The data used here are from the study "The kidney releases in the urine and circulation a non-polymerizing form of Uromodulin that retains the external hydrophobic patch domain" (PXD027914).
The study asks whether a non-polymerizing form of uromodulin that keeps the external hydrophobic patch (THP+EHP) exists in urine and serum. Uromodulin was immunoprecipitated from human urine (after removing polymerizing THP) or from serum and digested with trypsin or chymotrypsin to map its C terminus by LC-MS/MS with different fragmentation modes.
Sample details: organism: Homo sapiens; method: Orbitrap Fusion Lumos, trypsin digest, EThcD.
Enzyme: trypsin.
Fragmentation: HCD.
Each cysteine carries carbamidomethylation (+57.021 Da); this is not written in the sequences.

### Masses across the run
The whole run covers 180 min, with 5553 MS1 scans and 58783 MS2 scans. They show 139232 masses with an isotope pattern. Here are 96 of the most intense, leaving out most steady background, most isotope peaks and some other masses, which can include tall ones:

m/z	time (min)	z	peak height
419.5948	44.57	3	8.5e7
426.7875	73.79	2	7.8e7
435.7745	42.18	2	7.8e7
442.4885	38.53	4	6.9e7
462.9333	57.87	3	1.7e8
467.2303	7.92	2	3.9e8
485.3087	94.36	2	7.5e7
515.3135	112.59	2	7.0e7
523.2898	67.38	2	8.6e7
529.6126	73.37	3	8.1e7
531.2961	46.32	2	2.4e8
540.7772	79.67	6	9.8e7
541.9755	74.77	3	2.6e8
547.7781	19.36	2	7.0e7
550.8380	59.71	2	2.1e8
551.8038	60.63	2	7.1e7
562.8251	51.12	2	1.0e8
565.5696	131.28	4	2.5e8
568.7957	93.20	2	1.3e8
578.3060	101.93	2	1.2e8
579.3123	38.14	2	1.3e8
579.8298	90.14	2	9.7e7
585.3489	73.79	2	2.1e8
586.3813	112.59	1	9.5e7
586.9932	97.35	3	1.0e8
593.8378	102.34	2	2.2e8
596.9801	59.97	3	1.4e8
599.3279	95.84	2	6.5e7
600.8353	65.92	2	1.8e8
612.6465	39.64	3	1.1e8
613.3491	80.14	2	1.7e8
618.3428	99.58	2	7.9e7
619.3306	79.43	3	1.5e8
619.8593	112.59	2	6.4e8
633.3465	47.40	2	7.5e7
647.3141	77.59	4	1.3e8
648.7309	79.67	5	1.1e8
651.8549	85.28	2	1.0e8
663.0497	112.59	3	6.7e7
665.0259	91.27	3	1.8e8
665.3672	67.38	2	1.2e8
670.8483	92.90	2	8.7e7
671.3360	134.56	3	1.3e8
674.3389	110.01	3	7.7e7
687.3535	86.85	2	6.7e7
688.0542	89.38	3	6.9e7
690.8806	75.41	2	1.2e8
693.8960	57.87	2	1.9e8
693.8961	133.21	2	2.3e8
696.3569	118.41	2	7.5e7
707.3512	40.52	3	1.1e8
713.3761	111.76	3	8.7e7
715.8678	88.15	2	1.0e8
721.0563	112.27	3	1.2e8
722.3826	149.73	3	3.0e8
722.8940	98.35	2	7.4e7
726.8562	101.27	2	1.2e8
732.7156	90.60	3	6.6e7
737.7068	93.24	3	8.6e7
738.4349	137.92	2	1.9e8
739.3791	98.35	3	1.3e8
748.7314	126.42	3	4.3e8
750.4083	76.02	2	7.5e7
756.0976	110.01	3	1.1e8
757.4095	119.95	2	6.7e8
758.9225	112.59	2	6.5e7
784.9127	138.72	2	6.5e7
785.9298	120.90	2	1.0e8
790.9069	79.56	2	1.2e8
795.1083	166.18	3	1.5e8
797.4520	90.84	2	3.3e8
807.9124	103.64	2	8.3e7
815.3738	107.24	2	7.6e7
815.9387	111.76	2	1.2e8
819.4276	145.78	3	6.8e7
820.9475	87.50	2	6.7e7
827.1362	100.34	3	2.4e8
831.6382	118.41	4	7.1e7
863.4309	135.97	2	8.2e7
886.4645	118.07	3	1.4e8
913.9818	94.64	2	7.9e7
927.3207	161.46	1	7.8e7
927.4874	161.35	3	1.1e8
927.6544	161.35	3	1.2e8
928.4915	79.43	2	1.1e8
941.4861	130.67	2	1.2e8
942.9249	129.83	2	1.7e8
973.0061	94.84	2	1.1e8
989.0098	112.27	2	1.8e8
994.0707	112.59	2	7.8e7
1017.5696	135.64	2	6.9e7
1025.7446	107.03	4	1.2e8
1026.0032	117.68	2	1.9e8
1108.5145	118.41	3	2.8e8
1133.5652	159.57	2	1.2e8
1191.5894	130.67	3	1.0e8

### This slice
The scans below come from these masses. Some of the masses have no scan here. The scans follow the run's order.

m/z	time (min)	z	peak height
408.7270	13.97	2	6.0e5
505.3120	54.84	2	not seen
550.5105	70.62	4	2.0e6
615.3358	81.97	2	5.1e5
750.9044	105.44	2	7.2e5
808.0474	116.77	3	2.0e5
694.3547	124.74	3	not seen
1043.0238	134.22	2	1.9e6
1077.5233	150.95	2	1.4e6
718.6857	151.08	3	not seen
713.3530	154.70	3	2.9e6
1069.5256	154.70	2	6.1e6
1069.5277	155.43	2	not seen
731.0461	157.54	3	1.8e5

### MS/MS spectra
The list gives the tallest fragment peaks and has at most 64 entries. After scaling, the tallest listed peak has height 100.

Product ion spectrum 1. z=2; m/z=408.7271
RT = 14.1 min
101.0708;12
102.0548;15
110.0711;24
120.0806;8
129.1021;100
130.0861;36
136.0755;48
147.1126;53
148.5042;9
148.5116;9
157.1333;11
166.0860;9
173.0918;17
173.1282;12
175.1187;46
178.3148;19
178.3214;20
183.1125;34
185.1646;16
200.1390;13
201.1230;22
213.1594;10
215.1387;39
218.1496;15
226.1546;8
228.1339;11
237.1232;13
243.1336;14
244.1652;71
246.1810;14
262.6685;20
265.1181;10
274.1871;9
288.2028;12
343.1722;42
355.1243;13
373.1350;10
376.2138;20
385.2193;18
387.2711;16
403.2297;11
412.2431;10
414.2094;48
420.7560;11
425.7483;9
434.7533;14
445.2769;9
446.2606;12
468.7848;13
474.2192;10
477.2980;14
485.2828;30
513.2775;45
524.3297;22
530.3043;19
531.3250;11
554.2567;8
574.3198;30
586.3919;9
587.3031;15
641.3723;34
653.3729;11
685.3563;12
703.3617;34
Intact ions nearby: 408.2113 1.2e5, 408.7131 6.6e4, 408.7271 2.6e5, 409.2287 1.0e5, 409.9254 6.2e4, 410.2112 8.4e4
Call: IEQDIAK
Reliability: tentative, 40%
Other possibilities: LEENLAK (tentative, 40%); something else (speculative, 20%)
Different peptides fit this precursor.
Annotation for the leading candidate: immonium Q at 101.07; immonium E at 102.05; y1-H2O at 129.10; y1-NH3 at 130.09; y1 at 147.11; y2-H2O at 200.14; y2-NH3 at 201.12; a2 at 215.14; y2 at 218.15; b2 at 243.13; y4 at 446.26; y5 at 574.32; y6-H2O at 685.36; y6 at 703.36

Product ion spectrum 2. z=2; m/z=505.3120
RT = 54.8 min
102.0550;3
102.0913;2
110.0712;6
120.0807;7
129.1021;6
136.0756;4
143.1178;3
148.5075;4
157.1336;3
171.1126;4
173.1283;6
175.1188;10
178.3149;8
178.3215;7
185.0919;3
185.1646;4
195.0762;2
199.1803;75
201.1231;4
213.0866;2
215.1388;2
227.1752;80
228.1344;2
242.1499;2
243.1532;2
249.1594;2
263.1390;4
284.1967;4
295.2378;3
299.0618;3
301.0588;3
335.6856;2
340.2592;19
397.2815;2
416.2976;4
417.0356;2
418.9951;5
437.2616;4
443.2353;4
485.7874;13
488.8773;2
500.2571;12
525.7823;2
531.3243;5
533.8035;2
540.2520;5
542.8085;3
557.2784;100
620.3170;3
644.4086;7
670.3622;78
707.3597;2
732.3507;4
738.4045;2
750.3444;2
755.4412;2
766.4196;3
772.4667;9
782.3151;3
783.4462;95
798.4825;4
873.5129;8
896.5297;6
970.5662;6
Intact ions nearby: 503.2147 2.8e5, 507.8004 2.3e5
Call: IIILGGGPNR
Reliability: firm, 99%
Annotation: internal-LG-CO at 143.12; internal-LG at 171.11; y1 at 175.12; a2 at 199.18; b2 at 227.18; internal-LGG at 228.13; internal-ILG at 284.20; y7++ at 335.69; b3 at 340.26; internal-IILG at 397.28; y4 at 443.24; y5 at 500.26; y6-NH3 at 540.25; y6 at 557.28; y7 at 670.36; y8-NH3 at 766.42; y8 at 783.45; y9 at 896.53

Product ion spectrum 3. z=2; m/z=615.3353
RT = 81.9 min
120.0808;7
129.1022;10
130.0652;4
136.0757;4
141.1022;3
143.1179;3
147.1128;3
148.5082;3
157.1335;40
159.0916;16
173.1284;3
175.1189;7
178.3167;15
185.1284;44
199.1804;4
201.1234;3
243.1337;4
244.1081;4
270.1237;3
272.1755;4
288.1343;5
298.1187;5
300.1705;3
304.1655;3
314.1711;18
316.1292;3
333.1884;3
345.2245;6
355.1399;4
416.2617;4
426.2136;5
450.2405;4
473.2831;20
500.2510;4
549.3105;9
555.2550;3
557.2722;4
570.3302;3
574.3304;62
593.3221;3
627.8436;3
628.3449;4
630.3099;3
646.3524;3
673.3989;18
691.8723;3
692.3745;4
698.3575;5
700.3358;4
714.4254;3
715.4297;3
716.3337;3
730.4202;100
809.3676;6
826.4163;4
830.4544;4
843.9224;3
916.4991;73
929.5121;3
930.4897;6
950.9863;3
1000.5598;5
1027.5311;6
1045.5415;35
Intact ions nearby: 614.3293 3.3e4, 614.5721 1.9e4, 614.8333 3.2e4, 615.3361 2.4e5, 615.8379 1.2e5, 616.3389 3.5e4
Call: ALEWGVTGAGLR
Reliability: firm, 99%
Annotation: a2 at 157.13; immonium W at 159.09; internal-VT-CO at 173.13; y1 at 175.12; b2 at 185.13; internal-VT at 201.12; internal-LE at 243.13; internal-WG at 244.11; internal-EW-CO at 288.13; internal-EW-H2O at 298.12; b3 at 314.17; internal-EW at 316.13; y3 at 345.22; y4 at 416.26; y9-NH3++ at 450.24; y5 at 473.28; b4 at 500.25; b5 at 557.27; y6 at 574.33; y7 at 673.40; y8 at 730.42; y9 at 916.50; y10-H2O at 1027.53; y10 at 1045.54

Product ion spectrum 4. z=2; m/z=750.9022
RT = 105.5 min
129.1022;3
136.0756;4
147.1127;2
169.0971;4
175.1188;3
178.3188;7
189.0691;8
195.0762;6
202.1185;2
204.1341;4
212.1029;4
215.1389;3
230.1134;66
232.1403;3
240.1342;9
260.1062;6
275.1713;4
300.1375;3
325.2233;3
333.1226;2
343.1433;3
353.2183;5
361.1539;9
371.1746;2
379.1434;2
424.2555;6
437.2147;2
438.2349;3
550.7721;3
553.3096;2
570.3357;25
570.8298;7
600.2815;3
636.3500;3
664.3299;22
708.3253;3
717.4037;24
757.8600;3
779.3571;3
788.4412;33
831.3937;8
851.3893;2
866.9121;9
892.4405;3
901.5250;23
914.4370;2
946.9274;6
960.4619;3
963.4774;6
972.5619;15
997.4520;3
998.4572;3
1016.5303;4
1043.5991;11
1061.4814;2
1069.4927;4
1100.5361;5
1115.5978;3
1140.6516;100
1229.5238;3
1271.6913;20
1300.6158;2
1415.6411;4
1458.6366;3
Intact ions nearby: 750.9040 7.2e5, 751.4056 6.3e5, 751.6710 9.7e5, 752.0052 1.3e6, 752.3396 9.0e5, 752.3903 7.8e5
Call: TQMPAALAFPLQGR
Reliability: firm, 99%
Annotation: internal-PA at 169.10; y1 at 175.12; a2 at 202.12; b2-H2O at 212.10; b2 at 230.11; y2 at 232.14; internal-PAA at 240.13; internal-MPA at 300.14; b3-H2O at 343.14; internal-PAAL at 353.22; b3 at 361.15; internal-MPAA at 371.17; internal-PAALA at 424.26; y5-NH3 at 553.31; y5 at 570.34; y11++ at 570.83; b6 at 600.28; y12++ at 636.35; y6 at 717.40; y7 at 788.44; y8 at 901.53; b9-NH3 at 914.44; y9 at 972.56; y10 at 1043.60; y11 at 1140.65; y12 at 1271.69
Likely also present: MGATCAFVDAEHALDPEYAGK [z=3] - y1 at 147.11; b2 at 189.07; y2 at 204.13; b3 at 260.11; y3 at 275.17; y4 at 438.23; y6 at 664.33; y7 at 779.36; y8 at 892.44; y9 at 963.48; y10 at 1100.54; y12 at 1300.62; y13 at 1415.64

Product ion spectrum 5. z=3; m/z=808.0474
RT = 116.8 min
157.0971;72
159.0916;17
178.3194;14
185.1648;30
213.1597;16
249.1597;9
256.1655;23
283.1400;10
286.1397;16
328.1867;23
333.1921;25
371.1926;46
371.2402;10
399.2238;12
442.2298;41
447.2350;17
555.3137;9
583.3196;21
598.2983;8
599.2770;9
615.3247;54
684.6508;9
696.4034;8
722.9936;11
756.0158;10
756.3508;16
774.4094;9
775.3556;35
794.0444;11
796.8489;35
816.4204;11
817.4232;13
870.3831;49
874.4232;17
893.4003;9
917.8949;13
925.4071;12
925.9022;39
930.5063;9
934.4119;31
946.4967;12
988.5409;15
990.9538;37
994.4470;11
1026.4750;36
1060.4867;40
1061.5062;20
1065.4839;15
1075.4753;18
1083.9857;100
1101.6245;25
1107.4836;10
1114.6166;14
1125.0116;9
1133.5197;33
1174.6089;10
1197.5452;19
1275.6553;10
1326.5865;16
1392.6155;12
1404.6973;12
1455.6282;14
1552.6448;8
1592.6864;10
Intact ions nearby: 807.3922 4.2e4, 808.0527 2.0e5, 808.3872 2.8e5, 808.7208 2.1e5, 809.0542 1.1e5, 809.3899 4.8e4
Call: [Carbamyl]-LVDALQFHEEHGEVCPANWK
Reliability: good, 85%
Other possibilities: something else (speculative, 15%)
Annotation: b1 at 157.10; immonium W at 159.09; b2 at 256.17; internal-PAN at 283.14; internal-VDA at 286.14; y2 at 333.19; b3 at 371.19; internal-VDAL at 399.22; b4 at 442.23; y3 at 447.24; b5 at 555.31; y5-NH3 at 598.30; y10++ at 599.28; y5 at 615.32; y17+++ at 684.65; y18+++ at 722.99; y19+++ at 756.02; y19+++ M+1 at 756.35; y6 at 775.36; y13++ at 796.85; y14++ at 870.38; y7 at 874.42; y15-H2O++ at 925.41; y15-NH3++ at 925.90; y15++ at 934.41; y16++ at 990.95; y17++ at 1026.48; y9 at 1060.49; y18-NH3++ at 1075.48; y18++ at 1083.99; y19-NH3++ at 1125.01; y19++ at 1133.52; y10 at 1197.55; y11 at 1326.59; y12 at 1455.63; y13 at 1592.69

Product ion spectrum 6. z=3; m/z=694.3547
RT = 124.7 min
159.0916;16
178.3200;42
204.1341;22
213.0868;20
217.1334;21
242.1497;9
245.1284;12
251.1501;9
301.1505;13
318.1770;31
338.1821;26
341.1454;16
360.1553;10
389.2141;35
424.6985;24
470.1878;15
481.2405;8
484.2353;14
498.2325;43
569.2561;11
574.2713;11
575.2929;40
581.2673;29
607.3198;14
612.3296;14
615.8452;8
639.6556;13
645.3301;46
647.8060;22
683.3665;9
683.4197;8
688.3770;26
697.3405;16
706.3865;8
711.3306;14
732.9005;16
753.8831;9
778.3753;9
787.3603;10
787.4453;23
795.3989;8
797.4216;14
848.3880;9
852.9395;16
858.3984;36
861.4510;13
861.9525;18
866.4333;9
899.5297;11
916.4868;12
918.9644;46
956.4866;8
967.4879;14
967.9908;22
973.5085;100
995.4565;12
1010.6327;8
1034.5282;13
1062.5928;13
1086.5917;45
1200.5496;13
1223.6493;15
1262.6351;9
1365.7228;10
Call: FPDQEVAAHLGEVLWANGK
Reliability: firm, 99%
Annotation: immonium W at 159.09; y2 at 204.13; internal-PD at 213.09; a2 at 217.13; internal-VAA at 242.15; b2 at 245.13; internal-HL at 251.15; y3-NH3 at 301.15; y3 at 318.18; internal-PDQ at 341.15; b3 at 360.16; y4 at 389.21; internal-PDQE at 470.19; b9++ at 498.23; internal-PDQEV at 569.26; y5 at 575.29; y11++ at 612.33; y18+++ at 645.33; b12++ at 647.81; y13++ at 683.37; y6 at 688.38; b13++ at 697.34; y14++ at 732.90; b14++ at 753.88; b7 at 787.36; y7 at 787.45; y15++ at 797.42; y16-NH3++ at 852.94; b8 at 858.40; y16++ at 861.45; y16++ M+1 at 861.95; y8 at 916.49; y17++ at 918.96; y9-NH3 at 956.49; y18++ at 967.49; y18++ M+1 at 967.99; y9 at 973.51; b9 at 995.46; y10 at 1086.59; y11 at 1223.65; y13 at 1365.72

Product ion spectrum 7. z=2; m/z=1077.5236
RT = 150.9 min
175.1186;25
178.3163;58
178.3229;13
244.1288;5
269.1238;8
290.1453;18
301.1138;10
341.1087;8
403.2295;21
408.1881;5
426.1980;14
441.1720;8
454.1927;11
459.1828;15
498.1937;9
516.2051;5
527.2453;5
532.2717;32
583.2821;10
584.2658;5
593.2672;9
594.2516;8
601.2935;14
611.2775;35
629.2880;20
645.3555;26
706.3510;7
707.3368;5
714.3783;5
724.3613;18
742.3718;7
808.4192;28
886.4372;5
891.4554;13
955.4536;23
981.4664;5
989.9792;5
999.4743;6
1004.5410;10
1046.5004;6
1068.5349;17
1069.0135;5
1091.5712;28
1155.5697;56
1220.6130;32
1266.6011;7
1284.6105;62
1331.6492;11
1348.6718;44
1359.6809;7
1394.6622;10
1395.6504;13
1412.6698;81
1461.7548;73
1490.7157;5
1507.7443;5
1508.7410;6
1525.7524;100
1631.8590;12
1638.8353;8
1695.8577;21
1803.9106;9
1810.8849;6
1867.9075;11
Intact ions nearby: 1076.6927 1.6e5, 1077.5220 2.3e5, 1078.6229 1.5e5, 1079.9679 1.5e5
Call: GTQGDGILQESLM[Oxidation]YLEIDR
Reliability: firm, 99%
Annotation: y1 at 175.12; b3-H2O at 269.12; y2 at 290.15; internal-QGD at 301.11; y3 at 403.23; b5-H2O at 441.17; b5 at 459.18; b6-H2O at 498.19; b6 at 516.21; y4 at 532.27; a7 at 601.29; b7-H2O at 611.28; b7 at 629.29; y5 at 645.36; a8 at 714.38; b8-H2O at 724.36; b8 at 742.37; y6 at 808.42; y7-CH4SO at 891.46; y7 at 955.45; b10-H2O at 981.47; y17-NH3++ at 989.98; b10 at 999.47; y8-CH4SO at 1004.54; y8 at 1068.53; precursor-NH3++ at 1069.01; y9-CH4SO at 1091.57; y9 at 1155.57; y10-CH4SO at 1220.61; y10-H2O at 1266.60; y10 at 1284.61; y11-CH4SO at 1348.67; y11-H2O at 1394.66; y11-NH3 at 1395.65; y11 at 1412.67; y12-CH4SO at 1461.75; y12-H2O at 1507.74; y12-NH3 at 1508.74; y12 at 1525.75; y14-CH4SO at 1631.86; y13 at 1638.84; y14 at 1695.86; y16-CH4SO at 1803.91; y15 at 1810.88; y16 at 1867.91

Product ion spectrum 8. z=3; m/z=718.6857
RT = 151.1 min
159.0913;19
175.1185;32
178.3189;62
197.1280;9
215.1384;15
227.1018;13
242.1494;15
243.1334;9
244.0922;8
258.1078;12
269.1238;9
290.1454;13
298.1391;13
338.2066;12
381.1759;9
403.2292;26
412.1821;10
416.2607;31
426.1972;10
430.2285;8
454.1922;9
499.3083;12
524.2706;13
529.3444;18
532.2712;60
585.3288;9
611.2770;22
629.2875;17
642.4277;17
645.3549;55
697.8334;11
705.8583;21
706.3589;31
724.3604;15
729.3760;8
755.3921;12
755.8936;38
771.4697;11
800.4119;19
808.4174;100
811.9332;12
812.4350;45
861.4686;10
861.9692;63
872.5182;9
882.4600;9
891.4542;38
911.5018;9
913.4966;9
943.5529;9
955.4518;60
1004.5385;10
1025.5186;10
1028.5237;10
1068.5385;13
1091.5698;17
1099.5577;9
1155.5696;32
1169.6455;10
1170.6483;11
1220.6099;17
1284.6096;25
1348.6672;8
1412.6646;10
Same neutral mass as scan 7, at another charge and at about the same time. Recurring here: scan 7's y4, y5, y6, y7, y8, y9, y10 and y11.
Call: GTQGDGILQESLM[Oxidation]YLEIDR
Reliability: good, 90%
Other possibilities: GSQGEGILQESLM[Oxidation]YLEIDR (speculative, 5%)
Different peptides fit this precursor.
Annotation for the leading candidate: y1 at 175.12; b3-H2O at 269.12; y2 at 290.15; y3 at 403.23; y4 at 532.27; b7-H2O at 611.28; b7 at 629.29; y5 at 645.35; y11-H2O++ at 697.83; b8-H2O at 724.36; y6 at 808.42; y7-CH4SO at 891.45; y7 at 955.45; y8-CH4SO at 1004.54; y8 at 1068.54; y9-CH4SO at 1091.57; y9 at 1155.57; y10-CH4SO at 1220.61; y10 at 1284.61; y11-CH4SO at 1348.67; y11 at 1412.66

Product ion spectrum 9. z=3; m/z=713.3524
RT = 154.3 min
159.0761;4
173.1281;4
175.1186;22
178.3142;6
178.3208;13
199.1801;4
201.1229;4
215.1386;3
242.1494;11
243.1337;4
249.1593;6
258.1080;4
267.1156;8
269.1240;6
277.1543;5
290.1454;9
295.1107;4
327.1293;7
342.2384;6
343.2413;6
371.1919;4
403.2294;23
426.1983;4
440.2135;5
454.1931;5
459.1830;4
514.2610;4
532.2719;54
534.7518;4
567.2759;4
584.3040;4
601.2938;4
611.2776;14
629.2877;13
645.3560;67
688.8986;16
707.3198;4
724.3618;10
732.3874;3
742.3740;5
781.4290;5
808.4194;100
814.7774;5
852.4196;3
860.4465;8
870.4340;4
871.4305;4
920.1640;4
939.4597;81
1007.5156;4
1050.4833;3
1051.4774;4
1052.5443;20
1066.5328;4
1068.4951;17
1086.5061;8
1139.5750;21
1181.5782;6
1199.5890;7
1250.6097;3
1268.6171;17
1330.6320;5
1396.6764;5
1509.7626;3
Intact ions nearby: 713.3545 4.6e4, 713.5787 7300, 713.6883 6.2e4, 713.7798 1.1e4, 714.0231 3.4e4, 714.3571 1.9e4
Relative to scan 7, this peptide measures about 16.00 Da lighter. The peaks in common include scan 7's b7, b8, y1, y2, y3, y4, y5 and y6. Moved by the same mass: that scan's y7 to 939.46, y8 to 1052.54, y9 to 1139.58, y10 to 1268.62, y11 to 1396.68.
Call: GTQGDGILQESLMYLEIDR
Reliability: firm, 99%
Annotation: b2 at 159.08; internal-SL-CO at 173.13; y1 at 175.12; internal-SL at 201.12; internal-LE-CO at 215.14; internal-LQ at 242.15; internal-LE at 243.13; internal-YL-CO at 249.16; internal-QE at 258.11; internal-MY-CO at 267.12; b3-H2O at 269.12; internal-YL at 277.15; y2 at 290.15; internal-MY at 295.11; b4-NH3 at 327.13; internal-LQE at 371.19; y3 at 403.23; b5 at 459.18; y4-H2O at 514.26; y4 at 532.27; a7 at 601.29; b7-H2O at 611.28; b7 at 629.29; y5 at 645.36; b8-H2O at 724.36; b8 at 742.37; y6 at 808.42; b9-H2O at 852.42; b9 at 870.43; b9 M+1 at 871.43; y7 at 939.46; y8 at 1052.54; b11-H2O at 1068.50; b11 at 1086.51; y9 at 1139.58; b12-H2O at 1181.58; b12 at 1199.59; y10-H2O at 1250.61; y10 at 1268.62; b13 at 1330.63; y11 at 1396.68; y12 at 1509.76

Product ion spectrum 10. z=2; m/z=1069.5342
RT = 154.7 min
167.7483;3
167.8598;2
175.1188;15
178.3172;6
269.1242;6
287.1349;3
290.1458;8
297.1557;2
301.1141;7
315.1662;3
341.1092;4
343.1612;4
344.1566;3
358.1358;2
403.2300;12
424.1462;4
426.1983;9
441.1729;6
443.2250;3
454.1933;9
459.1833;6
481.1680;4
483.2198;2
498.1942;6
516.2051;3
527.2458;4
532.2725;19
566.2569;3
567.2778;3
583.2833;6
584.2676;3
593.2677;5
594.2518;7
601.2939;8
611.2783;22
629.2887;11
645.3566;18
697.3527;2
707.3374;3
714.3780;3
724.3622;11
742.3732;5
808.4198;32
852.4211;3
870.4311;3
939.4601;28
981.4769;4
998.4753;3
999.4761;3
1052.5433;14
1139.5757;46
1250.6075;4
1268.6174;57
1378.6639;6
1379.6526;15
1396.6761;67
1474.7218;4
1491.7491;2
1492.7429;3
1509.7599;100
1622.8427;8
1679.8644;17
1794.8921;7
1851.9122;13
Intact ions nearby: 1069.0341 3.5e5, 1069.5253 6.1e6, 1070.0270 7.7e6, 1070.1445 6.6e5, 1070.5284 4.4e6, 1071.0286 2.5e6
The same neutral mass as scan 9, at another charge and at about the same time. Recurring here: that scan's y5, y6, y7, y8, y9, y10, y11 and y12.
Call: GTQGDGILQESLMYLEIDR
Reliability: good, 90%
Annotation: y1 at 175.12; b3-H2O at 269.12; b3 at 287.13; y2 at 290.15; internal-QGD at 301.11; internal-GDGI at 343.16; b4 at 344.16; internal-QGDG at 358.14; y3 at 403.23; b5-H2O at 441.17; b5 at 459.18; b6-H2O at 498.19; b6 at 516.21; y4 at 532.27; a7 at 601.29; b7-H2O at 611.28; b7 at 629.29; y5 at 645.36; a8 at 714.38; b8-H2O at 724.36; b8 at 742.37; y6 at 808.42; b9-H2O at 852.42; b9 at 870.43; y7 at 939.46; b10 at 999.48; y8 at 1052.54; y9 at 1139.58; y10-H2O at 1250.61; y10 at 1268.62; y11-H2O at 1378.66; y11-NH3 at 1379.65; y11 at 1396.68; y12-H2O at 1491.75; y12-NH3 at 1492.74; y12 at 1509.76; y13 at 1622.84; y14 at 1679.86; y15 at 1794.89; y16 at 1851.91

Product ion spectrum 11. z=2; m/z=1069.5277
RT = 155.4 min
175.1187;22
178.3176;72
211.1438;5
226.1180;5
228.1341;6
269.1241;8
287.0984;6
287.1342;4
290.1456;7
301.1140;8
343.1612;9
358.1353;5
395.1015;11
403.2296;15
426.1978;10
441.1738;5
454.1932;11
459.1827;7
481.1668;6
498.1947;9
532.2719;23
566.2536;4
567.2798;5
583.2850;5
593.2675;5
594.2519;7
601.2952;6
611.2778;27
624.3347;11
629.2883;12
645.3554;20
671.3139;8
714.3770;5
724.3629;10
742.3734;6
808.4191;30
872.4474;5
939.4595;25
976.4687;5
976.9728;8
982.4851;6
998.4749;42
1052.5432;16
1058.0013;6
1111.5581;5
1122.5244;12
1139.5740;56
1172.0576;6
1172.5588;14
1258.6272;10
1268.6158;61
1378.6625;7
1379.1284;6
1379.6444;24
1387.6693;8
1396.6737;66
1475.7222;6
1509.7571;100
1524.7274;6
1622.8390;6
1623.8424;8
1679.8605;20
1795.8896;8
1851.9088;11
Same neutral mass as scan 9, in a different charge state. Recurring here: that scan's y5, y6, y7, y8, y9, y10, y11 and y12.
Call: GTQGDGILQESLMYLEIDR
Reliability: firm, 99%
Annotation: y1 at 175.12; b3-H2O at 269.12; b3 at 287.13; y2 at 290.15; internal-QGD at 301.11; internal-GDGI at 343.16; internal-QGDG at 358.14; y3 at 403.23; b5-H2O at 441.17; b5 at 459.18; b6-H2O at 498.19; y4 at 532.27; a7 at 601.30; b7-H2O at 611.28; b7 at 629.29; y5 at 645.36; a8 at 714.38; b8-H2O at 724.36; b8 at 742.37; y6 at 808.42; y7 at 939.46; y8 at 1052.54; y9 at 1139.57; y10 at 1268.62; y11-H2O at 1378.66; y11-NH3 at 1379.64; y11 at 1396.67; y12 at 1509.76; y13 at 1622.84; y13 M+1 at 1623.84; y14 at 1679.86; y16 at 1851.91

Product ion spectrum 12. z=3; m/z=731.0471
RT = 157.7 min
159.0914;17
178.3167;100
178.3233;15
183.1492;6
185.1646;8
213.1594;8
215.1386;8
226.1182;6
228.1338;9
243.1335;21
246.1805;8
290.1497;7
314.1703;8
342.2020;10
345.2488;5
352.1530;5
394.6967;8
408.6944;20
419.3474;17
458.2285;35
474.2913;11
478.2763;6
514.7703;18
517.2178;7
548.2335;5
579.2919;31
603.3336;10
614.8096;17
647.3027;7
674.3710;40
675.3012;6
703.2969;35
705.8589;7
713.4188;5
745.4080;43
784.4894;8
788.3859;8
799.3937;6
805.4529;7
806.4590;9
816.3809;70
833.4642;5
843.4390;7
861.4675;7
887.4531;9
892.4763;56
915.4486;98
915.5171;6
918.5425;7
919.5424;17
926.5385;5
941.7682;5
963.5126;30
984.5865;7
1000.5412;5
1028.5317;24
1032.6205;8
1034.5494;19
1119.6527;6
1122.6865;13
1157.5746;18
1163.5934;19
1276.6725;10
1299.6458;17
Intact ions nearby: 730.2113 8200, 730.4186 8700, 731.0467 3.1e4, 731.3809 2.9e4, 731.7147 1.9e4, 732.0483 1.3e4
Call: RAECWIVLEAAFAAEEVVK
Reliability: firm, 99%
Annotation: immonium W at 159.09; internal-IV-CO at 185.16; internal-IV at 213.16; internal-LE-CO at 215.14; internal-LE at 243.13; y2 at 246.18; internal-AAF at 290.15; internal-LEA at 314.17; internal-VLE at 342.20; y3 at 345.25; b5++ at 352.15; b6++ at 408.69; b7++ at 458.23; y4 at 474.29; b8++ at 514.77; b4 at 517.22; b9++ at 579.29; y5 at 603.33; b10++ at 614.81; y6 at 674.37; a5 at 675.30; b5 at 703.30; y7 at 745.41; a6 at 788.39; b6 at 816.38; a7 at 887.45; y8 at 892.48; b7 at 915.45; y9 at 963.51; a8 at 1000.54; b8 at 1028.53; y10 at 1034.55; b9 at 1157.57; y11 at 1163.59; y12 at 1276.67; b11 at 1299.65

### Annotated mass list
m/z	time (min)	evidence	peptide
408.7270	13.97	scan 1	IEQDIAK (only a guess)
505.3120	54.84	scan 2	IIILGGGPNR
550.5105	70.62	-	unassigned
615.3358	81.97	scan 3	ALEWGVTGAGLR
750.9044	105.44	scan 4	TQMPAALAFPLQGR
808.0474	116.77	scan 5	[Carbamyl]-LVDALQFHEEHGEVCPANWK
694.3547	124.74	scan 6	FPDQEVAAHLGEVLWANGK
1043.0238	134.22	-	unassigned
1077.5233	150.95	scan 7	GTQGDGILQESLM[Oxidation]YLEIDR
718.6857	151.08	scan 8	GTQGDGILQESLM[Oxidation]YLEIDR
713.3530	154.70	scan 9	GTQGDGILQESLMYLEIDR
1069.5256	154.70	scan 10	GTQGDGILQESLMYLEIDR
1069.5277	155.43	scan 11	GTQGDGILQESLMYLEIDR
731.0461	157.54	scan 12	RAECWIVLEAAFAAEEVVK